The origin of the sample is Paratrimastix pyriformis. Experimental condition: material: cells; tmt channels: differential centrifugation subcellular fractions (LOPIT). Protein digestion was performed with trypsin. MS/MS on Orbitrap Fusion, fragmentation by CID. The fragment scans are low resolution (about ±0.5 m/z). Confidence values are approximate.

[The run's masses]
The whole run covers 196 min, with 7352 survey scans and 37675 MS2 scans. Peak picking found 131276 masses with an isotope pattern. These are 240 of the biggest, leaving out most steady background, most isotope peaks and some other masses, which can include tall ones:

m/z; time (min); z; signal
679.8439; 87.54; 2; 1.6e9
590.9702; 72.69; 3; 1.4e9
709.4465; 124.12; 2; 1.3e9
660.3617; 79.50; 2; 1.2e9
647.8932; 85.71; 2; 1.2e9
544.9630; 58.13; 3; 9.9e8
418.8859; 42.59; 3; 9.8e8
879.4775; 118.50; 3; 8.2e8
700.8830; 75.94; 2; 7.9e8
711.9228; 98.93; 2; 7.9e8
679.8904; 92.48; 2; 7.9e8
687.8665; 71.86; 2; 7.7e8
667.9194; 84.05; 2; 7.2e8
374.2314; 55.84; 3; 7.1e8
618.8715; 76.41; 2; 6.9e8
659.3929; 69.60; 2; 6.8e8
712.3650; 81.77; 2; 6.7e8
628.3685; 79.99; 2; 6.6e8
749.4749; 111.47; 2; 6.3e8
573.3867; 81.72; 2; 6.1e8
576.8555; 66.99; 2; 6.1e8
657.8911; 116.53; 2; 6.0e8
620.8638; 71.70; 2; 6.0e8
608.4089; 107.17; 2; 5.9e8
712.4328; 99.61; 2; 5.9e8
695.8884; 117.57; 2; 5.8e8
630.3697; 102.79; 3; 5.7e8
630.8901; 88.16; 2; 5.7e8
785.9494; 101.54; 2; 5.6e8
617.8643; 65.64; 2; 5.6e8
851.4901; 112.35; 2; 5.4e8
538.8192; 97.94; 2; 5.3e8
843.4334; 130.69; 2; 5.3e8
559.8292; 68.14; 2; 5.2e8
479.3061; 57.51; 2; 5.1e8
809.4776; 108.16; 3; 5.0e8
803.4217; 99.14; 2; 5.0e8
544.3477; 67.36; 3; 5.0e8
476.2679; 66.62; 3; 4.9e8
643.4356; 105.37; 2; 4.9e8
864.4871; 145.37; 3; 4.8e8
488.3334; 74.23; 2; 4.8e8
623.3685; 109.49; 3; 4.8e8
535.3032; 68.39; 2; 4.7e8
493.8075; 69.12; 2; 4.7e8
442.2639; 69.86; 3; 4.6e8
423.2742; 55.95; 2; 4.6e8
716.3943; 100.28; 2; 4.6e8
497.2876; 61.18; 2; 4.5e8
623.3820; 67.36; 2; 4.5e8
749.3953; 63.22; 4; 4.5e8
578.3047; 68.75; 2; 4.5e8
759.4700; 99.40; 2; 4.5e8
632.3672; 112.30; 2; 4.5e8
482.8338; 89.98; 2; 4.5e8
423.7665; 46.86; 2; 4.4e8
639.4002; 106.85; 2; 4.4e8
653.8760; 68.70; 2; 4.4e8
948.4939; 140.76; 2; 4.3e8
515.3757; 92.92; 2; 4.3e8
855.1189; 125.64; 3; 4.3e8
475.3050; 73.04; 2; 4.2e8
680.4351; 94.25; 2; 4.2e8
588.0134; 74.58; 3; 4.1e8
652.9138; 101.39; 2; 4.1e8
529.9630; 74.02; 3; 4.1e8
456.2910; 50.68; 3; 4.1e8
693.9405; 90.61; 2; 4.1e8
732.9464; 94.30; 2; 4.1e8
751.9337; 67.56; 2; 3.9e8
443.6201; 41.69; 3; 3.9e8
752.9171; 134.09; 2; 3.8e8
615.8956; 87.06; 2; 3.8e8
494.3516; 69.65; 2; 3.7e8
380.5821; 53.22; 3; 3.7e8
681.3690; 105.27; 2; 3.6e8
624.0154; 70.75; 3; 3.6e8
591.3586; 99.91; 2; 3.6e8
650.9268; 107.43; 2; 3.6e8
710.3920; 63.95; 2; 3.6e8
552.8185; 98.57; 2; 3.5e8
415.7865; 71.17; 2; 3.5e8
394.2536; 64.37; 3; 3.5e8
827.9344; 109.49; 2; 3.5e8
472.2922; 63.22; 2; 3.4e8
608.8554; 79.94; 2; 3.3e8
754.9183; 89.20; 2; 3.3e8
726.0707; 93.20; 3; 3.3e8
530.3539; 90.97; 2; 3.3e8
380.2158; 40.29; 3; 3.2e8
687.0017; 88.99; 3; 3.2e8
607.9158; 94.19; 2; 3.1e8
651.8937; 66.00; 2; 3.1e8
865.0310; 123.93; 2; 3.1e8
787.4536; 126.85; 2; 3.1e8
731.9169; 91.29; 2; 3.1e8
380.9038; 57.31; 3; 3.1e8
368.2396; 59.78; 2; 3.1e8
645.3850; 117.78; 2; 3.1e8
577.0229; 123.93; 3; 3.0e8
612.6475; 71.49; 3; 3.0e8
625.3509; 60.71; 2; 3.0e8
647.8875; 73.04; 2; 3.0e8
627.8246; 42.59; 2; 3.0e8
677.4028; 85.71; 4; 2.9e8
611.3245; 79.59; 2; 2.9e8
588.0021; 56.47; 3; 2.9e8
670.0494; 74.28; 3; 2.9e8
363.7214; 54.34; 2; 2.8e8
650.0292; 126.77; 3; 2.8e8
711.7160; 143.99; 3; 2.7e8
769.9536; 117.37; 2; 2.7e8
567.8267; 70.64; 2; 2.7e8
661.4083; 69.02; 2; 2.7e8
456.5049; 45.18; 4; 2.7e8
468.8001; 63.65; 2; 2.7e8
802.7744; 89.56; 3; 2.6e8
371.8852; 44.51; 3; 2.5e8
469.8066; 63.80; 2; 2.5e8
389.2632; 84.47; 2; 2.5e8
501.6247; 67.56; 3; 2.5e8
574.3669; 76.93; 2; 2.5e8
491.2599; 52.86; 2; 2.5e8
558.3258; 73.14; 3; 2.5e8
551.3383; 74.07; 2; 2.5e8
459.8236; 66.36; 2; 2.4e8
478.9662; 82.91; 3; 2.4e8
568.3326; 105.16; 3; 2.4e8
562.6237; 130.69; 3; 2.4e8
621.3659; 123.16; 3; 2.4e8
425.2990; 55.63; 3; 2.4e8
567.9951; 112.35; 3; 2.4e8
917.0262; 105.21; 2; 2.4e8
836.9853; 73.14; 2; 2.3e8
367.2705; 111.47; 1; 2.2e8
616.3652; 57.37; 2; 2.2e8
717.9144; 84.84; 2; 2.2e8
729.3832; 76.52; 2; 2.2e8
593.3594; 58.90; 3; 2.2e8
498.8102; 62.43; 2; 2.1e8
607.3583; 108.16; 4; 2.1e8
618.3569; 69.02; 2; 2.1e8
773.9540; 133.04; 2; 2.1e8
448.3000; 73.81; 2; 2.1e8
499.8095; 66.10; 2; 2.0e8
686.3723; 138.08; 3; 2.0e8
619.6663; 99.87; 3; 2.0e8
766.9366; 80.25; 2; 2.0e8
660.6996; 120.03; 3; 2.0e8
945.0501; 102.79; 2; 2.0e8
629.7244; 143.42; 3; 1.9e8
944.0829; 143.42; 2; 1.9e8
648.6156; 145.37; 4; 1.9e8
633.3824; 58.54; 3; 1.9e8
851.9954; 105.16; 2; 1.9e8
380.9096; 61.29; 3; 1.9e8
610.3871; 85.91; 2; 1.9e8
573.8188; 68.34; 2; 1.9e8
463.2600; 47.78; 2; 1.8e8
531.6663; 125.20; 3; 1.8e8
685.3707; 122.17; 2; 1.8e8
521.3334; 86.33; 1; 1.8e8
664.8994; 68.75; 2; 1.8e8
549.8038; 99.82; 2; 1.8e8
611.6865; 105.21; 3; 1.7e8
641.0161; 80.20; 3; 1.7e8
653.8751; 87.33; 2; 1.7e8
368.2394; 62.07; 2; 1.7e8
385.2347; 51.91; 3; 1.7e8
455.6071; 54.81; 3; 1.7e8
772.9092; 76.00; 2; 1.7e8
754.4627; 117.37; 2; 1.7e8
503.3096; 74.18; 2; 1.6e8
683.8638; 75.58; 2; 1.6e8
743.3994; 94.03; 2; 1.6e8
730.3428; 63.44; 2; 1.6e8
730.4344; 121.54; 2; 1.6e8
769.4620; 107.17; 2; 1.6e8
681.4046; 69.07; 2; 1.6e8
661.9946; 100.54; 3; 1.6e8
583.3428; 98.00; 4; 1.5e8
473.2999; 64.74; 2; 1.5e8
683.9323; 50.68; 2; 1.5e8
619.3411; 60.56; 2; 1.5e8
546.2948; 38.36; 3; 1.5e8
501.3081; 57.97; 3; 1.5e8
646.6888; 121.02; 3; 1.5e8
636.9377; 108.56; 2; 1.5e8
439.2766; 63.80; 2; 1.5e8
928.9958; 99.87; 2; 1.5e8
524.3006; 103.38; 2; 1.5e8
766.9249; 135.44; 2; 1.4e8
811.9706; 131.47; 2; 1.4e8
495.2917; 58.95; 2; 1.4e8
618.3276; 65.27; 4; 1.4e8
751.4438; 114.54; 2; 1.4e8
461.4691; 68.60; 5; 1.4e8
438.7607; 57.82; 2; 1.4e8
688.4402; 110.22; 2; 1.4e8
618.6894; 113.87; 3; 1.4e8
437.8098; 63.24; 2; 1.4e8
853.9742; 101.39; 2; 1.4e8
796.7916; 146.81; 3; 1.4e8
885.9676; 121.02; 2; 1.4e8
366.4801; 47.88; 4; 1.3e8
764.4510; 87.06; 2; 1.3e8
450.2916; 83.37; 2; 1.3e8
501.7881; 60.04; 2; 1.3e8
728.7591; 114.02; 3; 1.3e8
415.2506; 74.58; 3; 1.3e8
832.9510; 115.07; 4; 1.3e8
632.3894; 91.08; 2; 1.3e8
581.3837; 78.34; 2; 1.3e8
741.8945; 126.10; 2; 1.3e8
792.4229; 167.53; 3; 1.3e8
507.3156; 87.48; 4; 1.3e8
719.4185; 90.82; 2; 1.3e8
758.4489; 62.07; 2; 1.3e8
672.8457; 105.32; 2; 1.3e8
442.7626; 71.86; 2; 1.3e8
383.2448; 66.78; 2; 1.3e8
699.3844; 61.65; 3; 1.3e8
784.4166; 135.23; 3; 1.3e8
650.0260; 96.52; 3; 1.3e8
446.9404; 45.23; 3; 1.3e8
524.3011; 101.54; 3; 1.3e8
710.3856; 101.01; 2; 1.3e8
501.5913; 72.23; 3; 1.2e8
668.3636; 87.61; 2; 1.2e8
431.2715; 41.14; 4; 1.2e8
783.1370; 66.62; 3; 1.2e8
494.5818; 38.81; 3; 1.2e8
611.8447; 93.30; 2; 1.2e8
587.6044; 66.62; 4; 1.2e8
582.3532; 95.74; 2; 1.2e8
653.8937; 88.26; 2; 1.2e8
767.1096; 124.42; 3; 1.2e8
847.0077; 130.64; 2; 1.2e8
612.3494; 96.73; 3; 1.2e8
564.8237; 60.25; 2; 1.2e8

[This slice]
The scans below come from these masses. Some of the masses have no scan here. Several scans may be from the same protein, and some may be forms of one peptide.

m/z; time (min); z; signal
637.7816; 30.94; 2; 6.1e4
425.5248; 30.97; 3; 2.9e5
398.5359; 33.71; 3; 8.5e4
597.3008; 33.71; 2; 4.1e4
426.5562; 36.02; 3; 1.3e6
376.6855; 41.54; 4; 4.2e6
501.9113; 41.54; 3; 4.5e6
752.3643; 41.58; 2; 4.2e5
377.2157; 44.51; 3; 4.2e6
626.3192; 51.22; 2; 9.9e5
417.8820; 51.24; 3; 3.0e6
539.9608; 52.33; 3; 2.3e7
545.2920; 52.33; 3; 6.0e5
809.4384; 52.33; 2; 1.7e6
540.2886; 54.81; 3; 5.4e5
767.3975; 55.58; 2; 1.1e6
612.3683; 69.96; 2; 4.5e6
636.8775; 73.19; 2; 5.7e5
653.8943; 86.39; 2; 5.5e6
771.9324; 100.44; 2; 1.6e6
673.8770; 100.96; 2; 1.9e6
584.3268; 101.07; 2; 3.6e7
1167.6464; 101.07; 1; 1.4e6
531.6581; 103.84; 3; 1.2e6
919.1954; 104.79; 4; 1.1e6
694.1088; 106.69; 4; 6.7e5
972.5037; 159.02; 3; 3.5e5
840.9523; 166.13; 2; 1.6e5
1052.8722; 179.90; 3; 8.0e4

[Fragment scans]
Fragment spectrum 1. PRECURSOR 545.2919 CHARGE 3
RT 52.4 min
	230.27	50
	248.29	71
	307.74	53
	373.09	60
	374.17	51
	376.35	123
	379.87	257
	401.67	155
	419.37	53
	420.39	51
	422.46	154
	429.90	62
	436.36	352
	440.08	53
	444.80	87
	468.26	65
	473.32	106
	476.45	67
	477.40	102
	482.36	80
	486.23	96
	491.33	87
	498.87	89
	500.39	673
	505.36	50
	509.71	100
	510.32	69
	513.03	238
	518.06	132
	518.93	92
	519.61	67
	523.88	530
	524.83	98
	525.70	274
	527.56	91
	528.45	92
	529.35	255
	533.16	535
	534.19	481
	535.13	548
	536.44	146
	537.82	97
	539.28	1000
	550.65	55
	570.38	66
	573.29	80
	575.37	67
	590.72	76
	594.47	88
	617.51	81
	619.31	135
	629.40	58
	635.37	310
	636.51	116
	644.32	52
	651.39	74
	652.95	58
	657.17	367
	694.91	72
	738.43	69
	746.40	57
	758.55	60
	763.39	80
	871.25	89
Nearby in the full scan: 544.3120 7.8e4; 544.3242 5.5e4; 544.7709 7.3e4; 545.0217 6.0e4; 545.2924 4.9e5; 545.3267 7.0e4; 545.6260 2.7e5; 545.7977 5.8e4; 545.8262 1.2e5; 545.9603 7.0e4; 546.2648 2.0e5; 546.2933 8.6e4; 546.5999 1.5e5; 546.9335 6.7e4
Potential peptides:
1. [+229.1629]-DHEM[+15.9949]IQTGTK[+229.1629], very strong
Marked peaks: 376.35 [y1]; 379.87 [b4^2]; 436.36 [b5^2]; 477.40 [y2]; 482.36 [b2]; 491.33 [b6-H2O^2]; 500.39 [b6^2]; 539.28 [precursor-H2O^3]; 635.37 [y4]; 636.51 [y4 isotope]; 758.55 [b4]; 763.39 [y5]; 871.25 [b5]

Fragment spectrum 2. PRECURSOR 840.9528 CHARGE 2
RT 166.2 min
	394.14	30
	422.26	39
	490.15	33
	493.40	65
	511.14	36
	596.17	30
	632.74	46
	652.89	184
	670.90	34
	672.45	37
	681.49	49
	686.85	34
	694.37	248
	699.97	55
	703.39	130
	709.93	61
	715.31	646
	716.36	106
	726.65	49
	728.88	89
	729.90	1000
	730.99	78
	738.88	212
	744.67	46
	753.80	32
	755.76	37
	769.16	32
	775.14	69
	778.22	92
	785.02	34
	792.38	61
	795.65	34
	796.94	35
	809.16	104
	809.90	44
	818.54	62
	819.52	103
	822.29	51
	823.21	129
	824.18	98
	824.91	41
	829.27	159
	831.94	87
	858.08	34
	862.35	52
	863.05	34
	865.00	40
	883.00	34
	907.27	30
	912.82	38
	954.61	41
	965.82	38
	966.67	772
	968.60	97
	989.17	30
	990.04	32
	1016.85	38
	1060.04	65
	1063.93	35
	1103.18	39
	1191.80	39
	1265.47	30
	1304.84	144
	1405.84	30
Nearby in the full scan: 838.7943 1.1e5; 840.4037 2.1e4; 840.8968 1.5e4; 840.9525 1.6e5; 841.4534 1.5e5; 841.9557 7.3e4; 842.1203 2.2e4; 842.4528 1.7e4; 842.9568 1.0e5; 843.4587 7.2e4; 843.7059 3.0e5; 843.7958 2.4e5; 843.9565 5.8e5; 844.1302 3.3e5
Potential peptides:
1. [+229.1629]-VSQQFFPQLTAW, very strong
Marked peaks: 490.15 [y4]; 672.45 [b4]; 715.31 [y6]; 716.36 [y6 isotope]; 819.52 [b5]; 831.94 [precursor-H2O^2]; 966.67 [b6]; 1191.80 [b8]; 1304.84 [b9]; 1405.84 [b10]

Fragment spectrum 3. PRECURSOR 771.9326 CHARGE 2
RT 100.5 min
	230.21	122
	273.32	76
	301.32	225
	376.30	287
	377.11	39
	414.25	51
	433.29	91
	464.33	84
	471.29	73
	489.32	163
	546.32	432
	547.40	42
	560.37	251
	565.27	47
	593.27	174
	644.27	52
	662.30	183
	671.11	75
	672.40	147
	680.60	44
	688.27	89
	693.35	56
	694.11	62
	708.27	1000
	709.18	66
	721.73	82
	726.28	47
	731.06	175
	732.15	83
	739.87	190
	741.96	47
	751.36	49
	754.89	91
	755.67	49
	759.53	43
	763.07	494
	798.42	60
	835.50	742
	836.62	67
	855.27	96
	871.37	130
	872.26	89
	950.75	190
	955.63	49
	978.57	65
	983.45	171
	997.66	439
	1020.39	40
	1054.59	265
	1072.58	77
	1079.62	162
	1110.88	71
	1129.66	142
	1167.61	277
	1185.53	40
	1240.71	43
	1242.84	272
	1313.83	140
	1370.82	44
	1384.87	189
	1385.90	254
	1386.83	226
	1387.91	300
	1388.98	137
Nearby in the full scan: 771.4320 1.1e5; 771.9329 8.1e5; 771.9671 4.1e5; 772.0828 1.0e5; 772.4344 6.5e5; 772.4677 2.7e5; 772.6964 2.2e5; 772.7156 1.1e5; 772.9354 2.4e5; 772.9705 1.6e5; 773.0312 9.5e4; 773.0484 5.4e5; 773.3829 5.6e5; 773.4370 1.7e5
Potential peptides:
1. [+229.1629]-AYEDFQALK[+229.1629], very strong
Marked peaks: 273.32 [a1]; 301.32 [b1]; 376.30 [y1]; 377.11 [y1 isotope]; 464.33 [b2]; 471.29 [y2-H2O]; 489.32 [y2]; 560.37 [y3]; 565.27 [a3]; 593.27 [b3]; 688.27 [y4]; 708.27 [b4]; 709.18 [b4 isotope]; 763.07 [precursor-H2O^2]; 835.50 [y5]; 836.62 [y5 isotope]; 855.27 [b5]; 950.75 [y6]; 955.63 [a6]; 983.45 [b6]; 1054.59 [b7]; 1079.62 [y7]; 1167.61 [b8]; 1242.84 [y8]

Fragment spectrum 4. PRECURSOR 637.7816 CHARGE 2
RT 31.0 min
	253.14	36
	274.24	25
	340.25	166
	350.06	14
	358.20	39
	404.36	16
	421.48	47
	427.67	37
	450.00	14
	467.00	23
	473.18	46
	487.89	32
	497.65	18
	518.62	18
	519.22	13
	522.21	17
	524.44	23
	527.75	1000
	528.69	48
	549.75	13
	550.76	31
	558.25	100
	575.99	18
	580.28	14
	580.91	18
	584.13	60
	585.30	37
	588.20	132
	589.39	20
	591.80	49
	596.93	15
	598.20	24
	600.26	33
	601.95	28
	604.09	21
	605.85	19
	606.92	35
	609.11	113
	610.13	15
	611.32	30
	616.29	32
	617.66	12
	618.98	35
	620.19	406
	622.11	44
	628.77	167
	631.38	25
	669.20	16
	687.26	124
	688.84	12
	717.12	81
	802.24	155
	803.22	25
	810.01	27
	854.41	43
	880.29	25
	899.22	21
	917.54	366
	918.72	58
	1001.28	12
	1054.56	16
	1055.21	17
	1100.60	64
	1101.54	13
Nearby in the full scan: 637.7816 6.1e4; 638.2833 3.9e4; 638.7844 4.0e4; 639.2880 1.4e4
Potential peptides:
1. GYHDDEHFVR, very strong
Marked peaks: 274.24 [y2]; 340.25 [b3-H2O]; 358.20 [b3]; 473.18 [b4]; 527.75 [y8^2]; 558.25 [y4]; 588.20 [b5]; 589.39 [b5 isotope]; 609.11 [y9^2]; 628.77 [precursor-H2O^2]; 687.26 [y5]; 717.12 [b6]; 802.24 [y6]; 803.22 [y6 isotope]; 854.41 [b7]; 917.54 [y7]; 918.72 [y7 isotope]; 1100.60 [b9]; 1101.54 [b9 isotope]

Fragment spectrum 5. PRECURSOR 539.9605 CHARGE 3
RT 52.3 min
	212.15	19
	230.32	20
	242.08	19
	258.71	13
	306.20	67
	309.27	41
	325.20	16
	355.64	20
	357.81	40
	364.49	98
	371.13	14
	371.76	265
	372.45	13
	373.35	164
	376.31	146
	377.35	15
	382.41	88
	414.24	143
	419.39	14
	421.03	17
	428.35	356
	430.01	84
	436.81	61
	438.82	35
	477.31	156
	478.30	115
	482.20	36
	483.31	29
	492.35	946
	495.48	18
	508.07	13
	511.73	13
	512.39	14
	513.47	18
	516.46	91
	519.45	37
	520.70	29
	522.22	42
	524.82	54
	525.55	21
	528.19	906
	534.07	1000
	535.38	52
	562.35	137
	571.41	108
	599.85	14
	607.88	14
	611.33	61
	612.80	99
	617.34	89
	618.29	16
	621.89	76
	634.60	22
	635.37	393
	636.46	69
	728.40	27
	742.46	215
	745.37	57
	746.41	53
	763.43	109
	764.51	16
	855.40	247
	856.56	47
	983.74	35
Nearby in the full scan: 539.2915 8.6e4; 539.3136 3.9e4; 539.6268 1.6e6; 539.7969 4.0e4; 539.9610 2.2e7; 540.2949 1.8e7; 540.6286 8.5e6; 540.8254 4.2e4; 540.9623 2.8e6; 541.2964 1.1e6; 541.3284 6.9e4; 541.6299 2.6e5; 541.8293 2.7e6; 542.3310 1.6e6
Relative to scan 1, the neutral mass is about 15.99 Da lighter. Recurring here: scan 1's b2, y1, y2, y4 and y5. Shifted by that mass, divided by the ion's charge: that scan's b4 to 742.46, b4^2 to 371.76, b5 to 855.40, b5^2 to 428.35, b6^2 to 492.35.
Potential peptides:
1. [+229.1629]-DHEMIQTGTK[+229.1629], very strong
Marked peaks: 306.20 [b3^2]; 371.76 [b4^2]; 373.35 [y5-H2O^2]; 376.31 [y1]; 377.35 [y1 isotope]; 382.41 [y5^2]; 428.35 [b5^2]; 438.82 [y6^2]; 477.31 [y2]; 482.20 [b2]; 492.35 [b6^2]; 534.07 [precursor-H2O^3]; 562.35 [b8-H2O^2]; 571.41 [b8^2]; 611.33 [b3]; 612.80 [b9-H2O^2]; 617.34 [y4-H2O]; 618.29 [y4-H2O isotope]; 621.89 [b9^2]; 635.37 [y4]; 636.46 [y4 isotope]; 742.46 [b4]; 763.43 [y5]; 764.51 [y5 isotope]; 855.40 [b5]; 856.56 [b5 isotope]

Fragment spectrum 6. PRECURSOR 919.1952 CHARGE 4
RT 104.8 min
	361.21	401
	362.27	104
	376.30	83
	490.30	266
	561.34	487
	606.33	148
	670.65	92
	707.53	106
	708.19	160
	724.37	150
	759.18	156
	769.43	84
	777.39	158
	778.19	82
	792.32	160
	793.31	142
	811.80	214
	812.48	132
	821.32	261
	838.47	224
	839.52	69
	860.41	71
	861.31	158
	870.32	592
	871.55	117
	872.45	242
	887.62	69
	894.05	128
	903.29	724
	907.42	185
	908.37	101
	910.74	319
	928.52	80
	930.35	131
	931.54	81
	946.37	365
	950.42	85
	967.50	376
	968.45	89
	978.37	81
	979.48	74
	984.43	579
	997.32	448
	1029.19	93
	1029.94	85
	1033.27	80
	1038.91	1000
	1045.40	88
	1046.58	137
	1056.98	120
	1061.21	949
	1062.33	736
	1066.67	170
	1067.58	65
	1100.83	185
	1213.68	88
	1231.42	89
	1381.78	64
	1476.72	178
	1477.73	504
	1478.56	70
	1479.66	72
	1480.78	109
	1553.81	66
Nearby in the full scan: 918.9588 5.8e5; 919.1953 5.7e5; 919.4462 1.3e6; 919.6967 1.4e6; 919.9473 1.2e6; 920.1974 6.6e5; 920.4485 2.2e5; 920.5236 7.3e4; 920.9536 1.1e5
Potential peptides:
1. [+42.0106]-TEESRPTRPDEIC[+57.0215]EIHQPGWFVENYANK[+229.1629], very strong
Marked peaks: 376.30 [y1]; 490.30 [y2]; 561.34 [y3]; 606.33 [b10^2]; 724.37 [y4 or b6-H2O]; 759.18 [b19^3]; 777.39 [y11^2]; 838.47 [y5]; 839.52 [y5 isotope]; 860.41 [y19^3]; 870.32 [b21^3]; 903.29 [b22^3]; 928.52 [b15^2]; 946.37 [b23^3]; 950.42 [y6-NH3]; 967.50 [y6]; 968.45 [y6 isotope]; 978.37 [y22^3 or b24-H2O^3]; 984.43 [b24^3]; 997.32 [b16^2]; 1038.91 [b25^3]; 1061.21 [b17^2]; 1066.67 [y7]; 1067.58 [y7 isotope]; 1213.68 [y8]; 1381.78 [y9-H2O]; 1553.81 [y11]

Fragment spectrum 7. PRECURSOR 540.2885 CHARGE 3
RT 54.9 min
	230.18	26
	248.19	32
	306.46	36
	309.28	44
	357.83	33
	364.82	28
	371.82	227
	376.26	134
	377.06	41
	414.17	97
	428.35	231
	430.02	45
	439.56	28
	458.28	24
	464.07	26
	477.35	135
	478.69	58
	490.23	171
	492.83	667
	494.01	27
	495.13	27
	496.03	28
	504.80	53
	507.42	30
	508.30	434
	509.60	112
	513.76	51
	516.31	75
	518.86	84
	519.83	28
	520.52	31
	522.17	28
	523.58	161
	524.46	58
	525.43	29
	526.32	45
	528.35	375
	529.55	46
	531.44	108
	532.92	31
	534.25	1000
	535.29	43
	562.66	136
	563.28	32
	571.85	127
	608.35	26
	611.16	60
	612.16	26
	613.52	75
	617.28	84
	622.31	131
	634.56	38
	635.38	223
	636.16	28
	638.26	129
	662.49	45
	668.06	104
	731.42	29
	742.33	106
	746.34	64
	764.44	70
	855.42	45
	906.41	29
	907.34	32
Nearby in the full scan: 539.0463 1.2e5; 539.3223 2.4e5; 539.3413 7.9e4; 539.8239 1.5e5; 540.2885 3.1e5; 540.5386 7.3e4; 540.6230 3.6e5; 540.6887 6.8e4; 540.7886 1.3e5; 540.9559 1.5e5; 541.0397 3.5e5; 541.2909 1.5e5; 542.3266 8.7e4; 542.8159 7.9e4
Compared with scan 5, this peptide measures about 0.98 Da heavier. The peaks in common include that scan's b5, b5^2, b6^2, b8^2, b9^2, y1, y2 and y4.
Potential peptides:
1. [+229.1629]-DHEMIQ[+0.9840]TGTK[+229.1629], very strong
Marked peaks: 371.82 [b4^2]; 376.26 [y1]; 377.06 [y1 isotope]; 428.35 [b5^2]; 477.35 [y2]; 492.83 [b6^2]; 504.80 [y7^2]; 516.31 [y3-H2O]; 562.66 [b8-H2O^2]; 571.85 [b8^2]; 617.28 [y4-H2O]; 622.31 [b9^2]; 635.38 [y4]; 638.26 [y9^2]; 742.33 [b4]; 764.44 [y5]; 855.42 [b5]

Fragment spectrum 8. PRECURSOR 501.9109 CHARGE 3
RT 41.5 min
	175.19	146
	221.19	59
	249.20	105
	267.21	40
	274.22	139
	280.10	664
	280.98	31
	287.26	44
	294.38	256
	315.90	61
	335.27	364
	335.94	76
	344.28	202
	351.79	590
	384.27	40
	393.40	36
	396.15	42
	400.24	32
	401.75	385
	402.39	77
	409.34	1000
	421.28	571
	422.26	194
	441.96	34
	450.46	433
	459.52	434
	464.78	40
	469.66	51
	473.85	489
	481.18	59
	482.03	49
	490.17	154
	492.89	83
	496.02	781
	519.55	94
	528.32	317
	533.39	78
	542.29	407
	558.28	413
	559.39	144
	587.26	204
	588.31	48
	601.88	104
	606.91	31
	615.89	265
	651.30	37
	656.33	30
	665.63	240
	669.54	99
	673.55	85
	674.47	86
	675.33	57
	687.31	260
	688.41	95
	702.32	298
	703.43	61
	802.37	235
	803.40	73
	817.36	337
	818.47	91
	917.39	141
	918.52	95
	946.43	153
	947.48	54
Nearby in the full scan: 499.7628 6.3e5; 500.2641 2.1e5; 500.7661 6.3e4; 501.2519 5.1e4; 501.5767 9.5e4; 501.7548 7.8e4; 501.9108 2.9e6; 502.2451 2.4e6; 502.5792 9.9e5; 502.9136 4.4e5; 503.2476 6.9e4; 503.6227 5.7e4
Relative to scan 4, this peptide measures about 229.16 Da heavier. The peaks in common include that scan's y2, y4, y5, y6 and y7. Moved by the same mass: scan 4's b3 to 587.26, b4 to 702.32, b5 to 817.36, b6 to 946.43.
Potential peptides:
1. [+229.1629]-GYHDDEHFVR, very strong
Marked peaks: 175.19 [y1]; 274.22 [y2]; 287.26 [b1]; 294.38 [b3^2]; 344.28 [y5^2]; 351.79 [b4^2]; 401.75 [y6^2]; 409.34 [b5^2]; 421.28 [y3]; 459.52 [y7^2]; 464.78 [b6-H2O^2]; 473.85 [b6^2]; 496.02 [precursor-H2O^3]; 533.39 [b7-H2O^2]; 542.29 [b7^2]; 558.28 [y4]; 559.39 [y4 isotope]; 587.26 [b3]; 588.31 [b3 isotope]; 606.91 [b8-H2O^2]; 615.89 [b8^2]; 656.33 [b9-H2O^2]; 665.63 [b9^2]; 687.31 [y5]; 688.41 [y5 isotope]; 702.32 [b4]; 703.43 [b4 isotope]; 802.37 [y6]; 803.40 [y6 isotope]; 817.36 [b5]; 818.47 [b5 isotope]; 917.39 [y7]; 918.52 [y7 isotope]; 946.43 [b6]; 947.48 [b6 isotope]

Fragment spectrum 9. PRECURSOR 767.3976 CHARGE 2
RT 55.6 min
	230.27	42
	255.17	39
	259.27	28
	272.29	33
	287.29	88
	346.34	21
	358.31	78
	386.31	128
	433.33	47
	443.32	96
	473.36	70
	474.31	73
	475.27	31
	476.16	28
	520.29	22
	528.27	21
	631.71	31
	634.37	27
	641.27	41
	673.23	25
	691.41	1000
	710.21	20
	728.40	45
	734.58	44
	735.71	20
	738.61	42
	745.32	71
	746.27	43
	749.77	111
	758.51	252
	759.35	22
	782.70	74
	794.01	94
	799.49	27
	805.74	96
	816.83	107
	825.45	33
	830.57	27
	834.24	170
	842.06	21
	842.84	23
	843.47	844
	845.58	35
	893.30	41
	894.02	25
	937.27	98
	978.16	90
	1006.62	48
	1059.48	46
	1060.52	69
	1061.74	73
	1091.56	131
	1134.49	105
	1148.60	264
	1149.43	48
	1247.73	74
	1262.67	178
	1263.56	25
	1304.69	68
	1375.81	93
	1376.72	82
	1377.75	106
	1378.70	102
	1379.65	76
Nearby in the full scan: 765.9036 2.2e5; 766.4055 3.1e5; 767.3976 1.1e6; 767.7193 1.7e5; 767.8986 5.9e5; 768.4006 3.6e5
Potential peptides:
1. [+229.1629]-GVGPTSDYQQPR, very strong
Marked peaks: 255.17 [y2-NH3]; 259.27 [a1]; 272.29 [y2]; 287.29 [b1]; 358.31 [a2]; 386.31 [b2]; 443.32 [b3]; 528.27 [y4]; 691.41 [y5]; 728.40 [b6]; 758.51 [precursor-H2O^2]; 825.45 [b7-H2O]; 843.47 [b7]; 1006.62 [b8]; 1091.56 [y9]; 1134.49 [b9]; 1148.60 [y10]; 1149.43 [y10 isotope]; 1247.73 [y11]; 1262.67 [b10]; 1263.56 [b10 isotope]

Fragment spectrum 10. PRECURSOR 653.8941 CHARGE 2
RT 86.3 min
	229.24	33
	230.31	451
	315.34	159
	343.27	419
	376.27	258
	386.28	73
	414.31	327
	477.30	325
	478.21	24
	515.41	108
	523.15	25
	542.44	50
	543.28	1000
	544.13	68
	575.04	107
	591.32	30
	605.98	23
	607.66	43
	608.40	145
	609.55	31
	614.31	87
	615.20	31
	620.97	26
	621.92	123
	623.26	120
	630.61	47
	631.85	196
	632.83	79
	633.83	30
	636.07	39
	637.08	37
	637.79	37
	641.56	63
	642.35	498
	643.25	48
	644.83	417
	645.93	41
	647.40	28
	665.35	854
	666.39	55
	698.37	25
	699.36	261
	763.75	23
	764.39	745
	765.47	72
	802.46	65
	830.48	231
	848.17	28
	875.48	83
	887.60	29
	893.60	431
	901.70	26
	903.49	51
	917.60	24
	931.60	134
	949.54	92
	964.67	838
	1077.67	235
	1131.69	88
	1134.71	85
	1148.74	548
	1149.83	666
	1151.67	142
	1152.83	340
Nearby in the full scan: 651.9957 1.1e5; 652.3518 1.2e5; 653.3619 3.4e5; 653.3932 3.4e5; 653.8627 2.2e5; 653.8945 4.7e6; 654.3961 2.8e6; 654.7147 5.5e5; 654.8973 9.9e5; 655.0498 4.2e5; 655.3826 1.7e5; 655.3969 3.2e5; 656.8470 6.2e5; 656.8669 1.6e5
Potential peptides:
1. [+229.1629]-LAEVGMTK[+229.1629], very strong
Marked peaks: 315.34 [a1]; 343.27 [b1]; 376.27 [y1]; 386.28 [a2]; 414.31 [b2]; 477.30 [y2]; 478.21 [y2 isotope]; 515.41 [a3]; 543.28 [b3]; 544.13 [b3 isotope]; 591.32 [y3-NH3]; 608.40 [y3]; 609.55 [y3 isotope]; 642.35 [b4]; 643.25 [b4 isotope]; 644.83 [precursor-H2O^2]; 647.40 [y4-H2O]; 665.35 [y4]; 666.39 [y4 isotope]; 699.36 [b5]; 764.39 [y5]; 765.47 [y5 isotope]; 802.46 [a6]; 830.48 [b6]; 875.48 [y6-H2O]; 893.60 [y6]; 903.49 [a7]; 931.60 [b7]; 964.67 [y7]

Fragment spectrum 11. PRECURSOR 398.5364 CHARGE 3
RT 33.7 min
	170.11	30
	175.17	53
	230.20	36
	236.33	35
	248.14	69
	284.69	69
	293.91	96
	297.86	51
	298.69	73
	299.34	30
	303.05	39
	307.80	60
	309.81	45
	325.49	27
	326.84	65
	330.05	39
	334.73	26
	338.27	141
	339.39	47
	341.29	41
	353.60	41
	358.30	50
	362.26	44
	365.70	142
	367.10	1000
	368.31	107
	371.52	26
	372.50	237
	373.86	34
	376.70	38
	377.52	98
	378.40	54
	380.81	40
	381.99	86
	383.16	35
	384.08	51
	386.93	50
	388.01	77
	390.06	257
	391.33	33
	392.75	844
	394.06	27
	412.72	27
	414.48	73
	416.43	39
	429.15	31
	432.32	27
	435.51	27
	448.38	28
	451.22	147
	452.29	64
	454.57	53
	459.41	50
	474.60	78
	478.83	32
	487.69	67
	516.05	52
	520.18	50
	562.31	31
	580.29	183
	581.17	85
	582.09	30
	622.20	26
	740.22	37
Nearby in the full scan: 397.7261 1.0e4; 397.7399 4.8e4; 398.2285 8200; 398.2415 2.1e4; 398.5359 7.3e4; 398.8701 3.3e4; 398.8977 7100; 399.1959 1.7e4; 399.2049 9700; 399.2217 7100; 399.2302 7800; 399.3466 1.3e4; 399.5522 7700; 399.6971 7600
Potential peptides:
1. [+229.1629]-HSC[+57.0215]ELYR, very strong
Marked peaks: 175.17 [y1]; 338.27 [y2]; 367.10 [b1]; 372.50 [b4^2]; 392.75 [precursor-H2O^3]; 451.22 [y3]; 580.29 [y4]; 581.17 [y4 isotope]; 740.22 [y5]

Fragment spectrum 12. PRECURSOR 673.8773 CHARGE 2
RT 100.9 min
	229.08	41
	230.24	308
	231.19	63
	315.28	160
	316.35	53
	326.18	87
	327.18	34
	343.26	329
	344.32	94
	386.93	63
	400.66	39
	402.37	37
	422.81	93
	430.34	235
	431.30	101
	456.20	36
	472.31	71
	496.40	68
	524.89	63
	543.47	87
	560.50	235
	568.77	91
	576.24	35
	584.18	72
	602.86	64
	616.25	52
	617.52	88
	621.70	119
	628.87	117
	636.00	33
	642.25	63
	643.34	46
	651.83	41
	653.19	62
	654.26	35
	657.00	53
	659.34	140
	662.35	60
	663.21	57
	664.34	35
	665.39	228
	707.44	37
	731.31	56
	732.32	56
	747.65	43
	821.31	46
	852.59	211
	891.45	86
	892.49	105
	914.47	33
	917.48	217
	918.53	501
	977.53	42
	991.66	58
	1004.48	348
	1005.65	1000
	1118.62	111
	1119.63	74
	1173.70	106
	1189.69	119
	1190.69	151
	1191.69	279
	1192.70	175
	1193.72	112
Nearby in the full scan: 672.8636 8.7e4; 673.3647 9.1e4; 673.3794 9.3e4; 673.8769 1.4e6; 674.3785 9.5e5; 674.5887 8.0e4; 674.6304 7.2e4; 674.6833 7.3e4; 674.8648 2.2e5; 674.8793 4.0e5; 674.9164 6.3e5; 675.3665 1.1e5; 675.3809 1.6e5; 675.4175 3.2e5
Potential peptides:
1. [+229.1629]-ISPGFC[+57.0215]LPAR, moderate
Marked peaks: 229.08 [y2-NH3]; 315.28 [a1]; 326.18 [y3-NH3]; 343.26 [y3 or b1]; 402.37 [a2]; 430.34 [b2]; 456.20 [y4]; 616.25 [y5]; 731.31 [b5]; 891.45 [b6]; 917.48 [y8]; 1004.48 [y9]

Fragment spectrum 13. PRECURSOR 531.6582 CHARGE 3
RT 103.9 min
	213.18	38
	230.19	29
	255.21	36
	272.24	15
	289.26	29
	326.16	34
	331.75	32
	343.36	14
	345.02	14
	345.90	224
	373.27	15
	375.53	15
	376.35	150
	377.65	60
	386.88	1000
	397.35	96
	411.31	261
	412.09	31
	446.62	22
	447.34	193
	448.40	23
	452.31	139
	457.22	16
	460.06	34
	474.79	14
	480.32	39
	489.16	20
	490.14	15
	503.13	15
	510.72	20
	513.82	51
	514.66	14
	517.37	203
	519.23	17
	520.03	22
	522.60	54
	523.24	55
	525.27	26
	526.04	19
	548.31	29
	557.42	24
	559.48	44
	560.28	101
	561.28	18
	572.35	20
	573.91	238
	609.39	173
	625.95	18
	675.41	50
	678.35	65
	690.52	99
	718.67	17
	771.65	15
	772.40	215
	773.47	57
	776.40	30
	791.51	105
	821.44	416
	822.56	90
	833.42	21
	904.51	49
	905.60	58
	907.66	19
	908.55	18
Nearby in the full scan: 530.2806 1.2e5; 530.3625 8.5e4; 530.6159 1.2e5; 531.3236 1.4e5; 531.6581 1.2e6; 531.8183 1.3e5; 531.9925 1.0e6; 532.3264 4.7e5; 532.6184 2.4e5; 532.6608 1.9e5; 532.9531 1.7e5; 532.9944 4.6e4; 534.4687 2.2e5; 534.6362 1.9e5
Potential peptides:
1. [+229.1629]-HLPLMPDLAK[+229.1629], very strong
Marked peaks: 289.26 [b3^2]; 345.90 [b4^2]; 376.35 [y1]; 386.88 [y5^2]; 411.31 [b5^2]; 447.34 [y2]; 448.40 [y2 isotope]; 452.31 [y6^2 or a2]; 460.06 [b6^2]; 480.32 [b2]; 517.37 [b7^2]; 557.42 [y8^2]; 560.28 [y3]; 561.28 [y3 isotope]; 573.91 [b8^2]; 609.39 [b9^2]; 675.41 [y4]; 690.52 [b4]; 772.40 [y5]; 773.47 [y5 isotope]; 821.44 [b5]; 822.56 [b5 isotope]

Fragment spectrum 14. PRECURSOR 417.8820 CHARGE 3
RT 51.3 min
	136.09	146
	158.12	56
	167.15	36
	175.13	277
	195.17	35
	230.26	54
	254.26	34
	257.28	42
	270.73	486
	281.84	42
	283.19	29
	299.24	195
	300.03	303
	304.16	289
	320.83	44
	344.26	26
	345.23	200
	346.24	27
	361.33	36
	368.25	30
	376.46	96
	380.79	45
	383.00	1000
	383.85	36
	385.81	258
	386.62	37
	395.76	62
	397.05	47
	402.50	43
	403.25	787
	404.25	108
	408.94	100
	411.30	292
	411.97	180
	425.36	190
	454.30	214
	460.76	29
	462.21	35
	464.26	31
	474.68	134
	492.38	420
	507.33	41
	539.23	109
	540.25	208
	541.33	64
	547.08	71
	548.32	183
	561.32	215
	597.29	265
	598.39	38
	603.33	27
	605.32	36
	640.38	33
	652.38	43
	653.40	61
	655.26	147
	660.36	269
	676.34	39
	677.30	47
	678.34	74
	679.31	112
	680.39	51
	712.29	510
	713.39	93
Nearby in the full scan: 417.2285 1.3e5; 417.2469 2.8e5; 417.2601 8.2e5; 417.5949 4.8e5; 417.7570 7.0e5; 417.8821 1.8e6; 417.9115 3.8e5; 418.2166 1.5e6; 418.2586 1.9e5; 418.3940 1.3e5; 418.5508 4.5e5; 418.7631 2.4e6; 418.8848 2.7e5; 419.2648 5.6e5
Potential peptides:
1. [+229.1629]-DFYGHVER, very strong
Marked peaks: 136.09 [Y immonium]; 158.12 [y1-NH3]; 175.13 [y1]; 270.73 [y4^2]; 299.24 [y5^2]; 304.16 [y2]; 345.23 [b1]; 380.79 [y6^2]; 403.25 [y3]; 404.25 [y3 isotope]; 411.97 [precursor-H2O^3]; 425.36 [b5^2]; 454.30 [y7^2]; 464.26 [a2]; 474.68 [b6^2]; 492.38 [b2]; 539.23 [b7^2]; 540.25 [y4]; 541.33 [y4 isotope]; 597.29 [y5]; 598.39 [y5 isotope]; 655.26 [b3]; 712.29 [b4]; 713.39 [b4 isotope]

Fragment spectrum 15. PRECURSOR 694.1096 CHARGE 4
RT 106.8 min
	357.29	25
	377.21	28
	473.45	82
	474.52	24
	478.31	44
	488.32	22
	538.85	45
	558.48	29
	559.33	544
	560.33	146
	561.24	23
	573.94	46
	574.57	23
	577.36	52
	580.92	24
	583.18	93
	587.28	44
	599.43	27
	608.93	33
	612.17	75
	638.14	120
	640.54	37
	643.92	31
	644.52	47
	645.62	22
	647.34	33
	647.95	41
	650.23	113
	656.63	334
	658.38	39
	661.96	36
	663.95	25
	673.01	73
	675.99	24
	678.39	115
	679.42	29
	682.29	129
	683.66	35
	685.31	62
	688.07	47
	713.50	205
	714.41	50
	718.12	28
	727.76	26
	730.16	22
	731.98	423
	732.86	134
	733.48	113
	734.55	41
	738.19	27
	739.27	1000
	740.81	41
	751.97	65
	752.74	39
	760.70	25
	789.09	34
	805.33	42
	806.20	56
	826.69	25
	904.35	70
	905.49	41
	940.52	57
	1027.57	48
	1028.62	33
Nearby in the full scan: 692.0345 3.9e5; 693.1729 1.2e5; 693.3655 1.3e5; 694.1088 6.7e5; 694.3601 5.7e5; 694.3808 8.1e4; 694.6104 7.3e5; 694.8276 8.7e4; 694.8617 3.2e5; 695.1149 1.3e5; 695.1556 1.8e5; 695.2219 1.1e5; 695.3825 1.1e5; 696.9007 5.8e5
Potential peptides:
1. [+229.1629]-LTDPERDYQDFHSNLPQLVTR, strong
Marked peaks: 488.32 [y4]; 559.33 [b3]; 560.33 [b3 isotope]; 583.18 [y10^2 or b12^3]; 650.23 [b14^3]; 656.63 [y11^2]; 713.50 [y6]; 714.41 [y6 isotope]; 731.98 [b10^2]; 739.27 [y18^3]; 940.52 [y8]; 1027.57 [y9]; 1028.62 [y9 isotope]

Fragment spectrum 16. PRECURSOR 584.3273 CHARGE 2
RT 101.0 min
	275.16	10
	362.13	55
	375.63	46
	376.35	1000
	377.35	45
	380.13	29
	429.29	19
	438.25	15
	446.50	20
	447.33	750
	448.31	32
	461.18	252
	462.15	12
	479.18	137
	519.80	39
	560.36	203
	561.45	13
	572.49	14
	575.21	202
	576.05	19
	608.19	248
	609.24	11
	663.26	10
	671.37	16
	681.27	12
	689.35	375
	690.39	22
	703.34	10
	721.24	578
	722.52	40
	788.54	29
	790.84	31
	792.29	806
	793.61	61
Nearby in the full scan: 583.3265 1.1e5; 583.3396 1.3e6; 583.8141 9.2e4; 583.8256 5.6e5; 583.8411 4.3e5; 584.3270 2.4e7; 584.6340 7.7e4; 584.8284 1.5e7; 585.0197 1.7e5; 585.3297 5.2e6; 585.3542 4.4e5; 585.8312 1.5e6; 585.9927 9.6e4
Potential peptides:
1. [+42.0106]-SYSVELAK[+229.1629], very strong
Marked peaks: 362.13 [b3-H2O]; 376.35 [y1]; 377.35 [y1 isotope]; 380.13 [b3]; 447.33 [y2]; 448.31 [y2 isotope]; 461.18 [b4-H2O]; 462.15 [b4-H2O isotope]; 479.18 [b4]; 519.80 [y7^2]; 560.36 [y3]; 561.45 [y3 isotope]; 575.21 [precursor-H2O^2]; 608.19 [b5]; 609.24 [b5 isotope]; 689.35 [y4]; 690.39 [y4 isotope]; 721.24 [b6]; 788.54 [y5]; 792.29 [b7]

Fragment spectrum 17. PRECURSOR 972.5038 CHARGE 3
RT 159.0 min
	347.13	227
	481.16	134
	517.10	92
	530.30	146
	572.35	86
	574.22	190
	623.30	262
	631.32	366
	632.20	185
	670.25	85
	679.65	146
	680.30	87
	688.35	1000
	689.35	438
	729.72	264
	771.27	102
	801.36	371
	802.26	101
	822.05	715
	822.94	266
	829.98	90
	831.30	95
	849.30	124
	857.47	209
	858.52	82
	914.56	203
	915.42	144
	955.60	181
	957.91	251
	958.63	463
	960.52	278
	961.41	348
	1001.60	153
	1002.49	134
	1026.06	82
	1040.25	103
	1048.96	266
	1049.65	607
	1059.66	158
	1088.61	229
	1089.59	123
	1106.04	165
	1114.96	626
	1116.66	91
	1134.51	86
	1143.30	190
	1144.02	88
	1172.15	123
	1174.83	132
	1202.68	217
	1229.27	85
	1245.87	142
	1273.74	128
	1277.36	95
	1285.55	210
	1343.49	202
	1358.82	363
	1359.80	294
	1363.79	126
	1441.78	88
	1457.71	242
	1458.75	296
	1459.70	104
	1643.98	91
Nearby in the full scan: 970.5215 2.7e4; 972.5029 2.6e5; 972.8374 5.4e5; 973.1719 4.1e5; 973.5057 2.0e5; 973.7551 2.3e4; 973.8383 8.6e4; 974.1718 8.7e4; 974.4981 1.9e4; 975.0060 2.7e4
Potential peptides:
1. [+229.1629]-GDSTQLEVDAIVNAANSSLLGGGGIDGR, very strong
Marked peaks: 347.13 [y3]; 572.35 [b4-H2O]; 574.22 [y6]; 631.32 [y7]; 632.20 [y7 isotope]; 688.35 [y8]; 689.35 [y8 isotope]; 801.36 [y9]; 802.26 [y9 isotope]; 822.05 [b14^2]; 857.47 [b15^2]; 914.56 [y10]; 915.42 [y10 isotope]; 957.91 [b17^2]; 960.52 [b7]; 1001.60 [y11]; 1059.66 [b8]; 1088.61 [y12]; 1089.59 [y12 isotope]; 1114.96 [b20^2]; 1143.30 [b21^2]; 1202.68 [y13]; 1273.74 [y14]; 1358.82 [b11]; 1359.80 [b11 isotope]; 1457.71 [b12]; 1458.75 [y16]; 1459.70 [y16 isotope]

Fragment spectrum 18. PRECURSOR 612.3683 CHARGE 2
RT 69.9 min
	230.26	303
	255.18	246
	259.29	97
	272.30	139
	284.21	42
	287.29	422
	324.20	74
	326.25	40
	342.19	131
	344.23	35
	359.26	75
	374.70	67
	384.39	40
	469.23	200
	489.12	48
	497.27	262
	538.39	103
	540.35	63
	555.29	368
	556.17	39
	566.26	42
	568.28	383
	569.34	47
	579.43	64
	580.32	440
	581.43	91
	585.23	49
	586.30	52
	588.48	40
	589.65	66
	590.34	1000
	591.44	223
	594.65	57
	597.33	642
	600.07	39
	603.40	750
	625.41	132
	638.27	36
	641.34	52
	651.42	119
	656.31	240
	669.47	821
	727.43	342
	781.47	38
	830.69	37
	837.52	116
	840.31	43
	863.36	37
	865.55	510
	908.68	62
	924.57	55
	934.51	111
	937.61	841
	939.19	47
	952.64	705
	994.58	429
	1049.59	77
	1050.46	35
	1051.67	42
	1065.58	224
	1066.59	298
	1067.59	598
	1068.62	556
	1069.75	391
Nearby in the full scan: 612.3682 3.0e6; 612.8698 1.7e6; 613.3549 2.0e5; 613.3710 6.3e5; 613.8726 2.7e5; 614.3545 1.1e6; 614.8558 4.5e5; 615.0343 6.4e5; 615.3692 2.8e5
Potential peptides:
1. [+229.1629]-GPIATPVSPR, very strong
Marked peaks: 255.18 [y2-NH3]; 259.29 [a1]; 272.30 [y2]; 287.29 [b1]; 342.19 [y3-NH3]; 359.26 [y3]; 384.39 [b2]; 469.23 [a3 or y9^2]; 497.27 [b3]; 538.39 [y5-NH3]; 540.35 [a4]; 555.29 [y5]; 556.17 [y5 isotope]; 568.28 [b4]; 569.34 [b4 isotope]; 603.40 [precursor-H2O^2]; 638.27 [y6-H2O]; 651.42 [b5-H2O]; 656.31 [y6]; 669.47 [b5]; 727.43 [y7]; 837.52 [a7]; 865.55 [b7]; 924.57 [a8]; 934.51 [b8-H2O]; 937.61 [y9]; 952.64 [b8]; 1049.59 [b9]; 1050.46 [b9 isotope]

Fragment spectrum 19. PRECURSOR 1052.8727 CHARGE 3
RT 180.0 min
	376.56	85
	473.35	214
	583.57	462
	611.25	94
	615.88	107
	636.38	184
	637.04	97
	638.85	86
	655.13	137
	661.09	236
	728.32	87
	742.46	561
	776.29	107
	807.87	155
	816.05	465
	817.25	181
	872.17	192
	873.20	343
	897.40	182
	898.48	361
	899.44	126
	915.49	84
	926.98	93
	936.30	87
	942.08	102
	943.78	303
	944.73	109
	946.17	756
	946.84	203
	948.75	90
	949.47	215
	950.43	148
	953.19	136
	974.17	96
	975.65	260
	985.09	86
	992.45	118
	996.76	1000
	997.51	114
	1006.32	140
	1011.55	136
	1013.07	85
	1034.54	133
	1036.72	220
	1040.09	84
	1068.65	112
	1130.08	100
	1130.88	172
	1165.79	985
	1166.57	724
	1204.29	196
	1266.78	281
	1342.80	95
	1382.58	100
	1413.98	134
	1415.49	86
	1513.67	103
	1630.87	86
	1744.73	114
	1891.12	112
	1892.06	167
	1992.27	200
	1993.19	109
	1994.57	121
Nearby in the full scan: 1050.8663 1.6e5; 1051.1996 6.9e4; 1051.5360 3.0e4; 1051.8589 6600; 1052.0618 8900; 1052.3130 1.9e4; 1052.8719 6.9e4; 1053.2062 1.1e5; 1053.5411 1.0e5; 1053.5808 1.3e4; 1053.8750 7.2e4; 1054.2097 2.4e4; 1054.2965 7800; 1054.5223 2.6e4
Potential peptides:
1. [+229.1629]-GELFTNDAQDYFLFTPGLFDYPK[+229.1629], very strong
Marked peaks: 376.56 [y4^2 or y1]; 473.35 [y2]; 583.57 [y8^2]; 636.38 [y3]; 661.09 [b10^2]; 742.46 [b11^2]; 816.05 [b12^2]; 898.48 [y5]; 899.44 [y5 isotope]; 946.17 [b14^2]; 996.76 [b15^2]; 1011.55 [y6]; 1068.65 [y7]; 1130.08 [b18^2]; 1165.79 [y8]; 1266.78 [y9]; 1342.80 [b21^2]; 1413.98 [y10]; 1630.87 [b12]; 1891.12 [b14]

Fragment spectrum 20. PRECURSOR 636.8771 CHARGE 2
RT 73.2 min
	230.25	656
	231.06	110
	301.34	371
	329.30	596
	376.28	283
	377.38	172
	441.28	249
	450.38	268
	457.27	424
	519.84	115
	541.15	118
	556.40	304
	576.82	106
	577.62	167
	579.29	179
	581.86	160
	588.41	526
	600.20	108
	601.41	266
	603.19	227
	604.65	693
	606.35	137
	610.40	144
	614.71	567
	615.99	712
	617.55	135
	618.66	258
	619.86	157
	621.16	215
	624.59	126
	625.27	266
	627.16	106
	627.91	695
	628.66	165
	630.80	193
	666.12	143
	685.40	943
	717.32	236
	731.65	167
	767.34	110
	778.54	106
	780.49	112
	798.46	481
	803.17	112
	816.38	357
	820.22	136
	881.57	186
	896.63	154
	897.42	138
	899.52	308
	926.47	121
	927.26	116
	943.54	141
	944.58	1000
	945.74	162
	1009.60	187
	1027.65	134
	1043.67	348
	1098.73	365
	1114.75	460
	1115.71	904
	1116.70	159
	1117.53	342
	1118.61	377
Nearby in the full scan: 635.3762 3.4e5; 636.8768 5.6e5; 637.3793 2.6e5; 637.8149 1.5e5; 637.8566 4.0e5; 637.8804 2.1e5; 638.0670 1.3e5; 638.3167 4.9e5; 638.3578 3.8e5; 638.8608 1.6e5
Potential peptides:
1. [+229.1629]-VQVELTQAR, very strong
Marked peaks: 301.34 [a1]; 329.30 [b1]; 457.27 [b2]; 556.40 [b3]; 588.41 [y5]; 627.91 [precursor-H2O^2]; 685.40 [b4]; 717.32 [y6]; 780.49 [b5-H2O]; 798.46 [b5]; 816.38 [y7]; 881.57 [b6-H2O]; 899.52 [b6]; 944.58 [y8]; 945.74 [y8 isotope]; 1009.60 [b7-H2O]; 1027.65 [b7]; 1098.73 [b8]

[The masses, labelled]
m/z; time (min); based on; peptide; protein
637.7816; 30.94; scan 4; GYHDDEHFVR; Poly polymerase and DNA-ligase zn-finger region family protein (A0ABQ8UUZ7)
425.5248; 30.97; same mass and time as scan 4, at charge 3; GYHDDEHFVR; Poly polymerase and DNA-ligase zn-finger region family protein (A0ABQ8UUZ7)
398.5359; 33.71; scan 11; [+229.1629]-HSC[+57.0215]ELYR; Uncharacterized protein (A0ABQ8UF55)
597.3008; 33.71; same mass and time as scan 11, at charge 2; [+229.1629]-HSC[+57.0215]ELYR; Uncharacterized protein (A0ABQ8UF55)
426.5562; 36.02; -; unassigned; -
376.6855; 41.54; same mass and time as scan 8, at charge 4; [+229.1629]-GYHDDEHFVR; Poly polymerase and DNA-ligase zn-finger region family protein (A0ABQ8UUZ7)
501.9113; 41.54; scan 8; [+229.1629]-GYHDDEHFVR; Poly polymerase and DNA-ligase zn-finger region family protein (A0ABQ8UUZ7)
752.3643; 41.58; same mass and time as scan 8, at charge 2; [+229.1629]-GYHDDEHFVR; Poly polymerase and DNA-ligase zn-finger region family protein (A0ABQ8UUZ7)
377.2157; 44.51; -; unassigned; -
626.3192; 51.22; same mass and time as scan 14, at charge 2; [+229.1629]-DFYGHVER; Polymerase nucleotidyl transferase domain-containing protein (A0ABQ8UMG3)
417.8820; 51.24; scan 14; [+229.1629]-DFYGHVER; Polymerase nucleotidyl transferase domain-containing protein (A0ABQ8UMG3)
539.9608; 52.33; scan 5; [+229.1629]-DHEMIQTGTK[+229.1629]; Poly polymerase and DNA-ligase zn-finger region family protein (A0ABQ8UUZ7)
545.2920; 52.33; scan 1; [+229.1629]-DHEM[+15.9949]IQTGTK[+229.1629]; Poly polymerase and DNA-ligase zn-finger region family protein (A0ABQ8UUZ7)
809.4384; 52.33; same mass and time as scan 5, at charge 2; [+229.1629]-DHEMIQTGTK[+229.1629]; Poly polymerase and DNA-ligase zn-finger region family protein (A0ABQ8UUZ7)
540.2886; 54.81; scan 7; [+229.1629]-DHEMIQ[+0.9840]TGTK[+229.1629]; Poly polymerase and DNA-ligase zn-finger region family protein (A0ABQ8UUZ7)
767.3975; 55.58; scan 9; [+229.1629]-GVGPTSDYQQPR; O-acetyl-ADP-ribose deacetylase MACROD2 (A0ABQ8UTI7)
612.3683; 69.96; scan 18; [+229.1629]-GPIATPVSPR; Polymerase nucleotidyl transferase domain-containing protein (A0ABQ8UMG3)
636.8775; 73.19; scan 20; [+229.1629]-VQVELTQAR; Uncharacterized protein (A0ABQ8UF55)
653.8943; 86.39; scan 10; [+229.1629]-LAEVGMTK[+229.1629]; Uncharacterized protein (A0ABQ8UYQ8)
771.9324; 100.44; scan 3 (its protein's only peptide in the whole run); [+229.1629]-AYEDFQALK[+229.1629]; Tetratricopeptide repeat protein (A0ABQ8UPM0) (rests on one peptide)
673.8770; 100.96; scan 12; [+229.1629]-ISPGFC[+57.0215]LPAR (uncertain); O-acetyl-ADP-ribose deacetylase MACROD2 (A0ABQ8UTI7), if the peptide is right
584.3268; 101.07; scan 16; [+42.0106]-SYSVELAK[+229.1629]; Poly polymerase and DNA-ligase zn-finger region family protein (A0ABQ8UUZ7)
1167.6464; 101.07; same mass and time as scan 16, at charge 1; [+42.0106]-SYSVELAK[+229.1629]; Poly polymerase and DNA-ligase zn-finger region family protein (A0ABQ8UUZ7)
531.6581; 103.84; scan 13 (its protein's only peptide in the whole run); [+229.1629]-HLPLMPDLAK[+229.1629]; Uncharacterized protein (A0ABQ8URL2) (rests on one peptide)
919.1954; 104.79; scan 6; [+42.0106]-TEESRPTRPDEIC[+57.0215]EIHQPGWFVENYANK[+229.1629]; Spermidine synthase (A0ABQ8UKM0)
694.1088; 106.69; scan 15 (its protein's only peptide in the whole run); [+229.1629]-LTDPERDYQDFHSNLPQLVTR; Uncharacterized protein (A0ABQ8UM59) (rests on one peptide)
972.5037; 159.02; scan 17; [+229.1629]-GDSTQLEVDAIVNAANSSLLGGGGIDGR; O-acetyl-ADP-ribose deacetylase MACROD2 (A0ABQ8UTI7)
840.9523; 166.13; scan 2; [+229.1629]-VSQQFFPQLTAW; Spermidine synthase (A0ABQ8UKM0)
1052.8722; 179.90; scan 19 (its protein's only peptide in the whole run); [+229.1629]-GELFTNDAQDYFLFTPGLFDYPK[+229.1629]; Glycosyltransferase (A0ABQ8UPG6) (rests on one peptide)

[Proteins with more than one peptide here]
- Scans 1, 4, 5, 7, 8 and 16: 3 peptides of Poly polymerase and DNA-ligase zn-finger region family protein (PAPYR_144, A0ABQ8UUZ7). These scans cover residues 2-9, 165-174 and 210-219 of its 260 residues.
- Scans 2 and 6: 2 peptides of Spermidine synthase (PAPYR_4153, A0ABQ8UKM0). These scans cover residues 2-29 and 131-142 of its 319 residues.
- Scans 9 and 17: 2 peptides of O-acetyl-ADP-ribose deacetylase MACROD2 (PAPYR_2483, A0ABQ8UTI7). These scans cover residues 14-25 and 159-186 of its 723 residues. Scan 12 may belong here too.
- Scans 11 and 20: 2 peptides of Uncharacterized protein (PAPYR_6567, A0ABQ8UF55). These scans cover residues 567-575 and 957-963 of its 1334 residues.
- Scans 14 and 18: 2 peptides of Polymerase nucleotidyl transferase domain-containing protein (PAPYR_3392, A0ABQ8UMG3). These scans cover residues 53-62 and 93-100 of its 244 residues.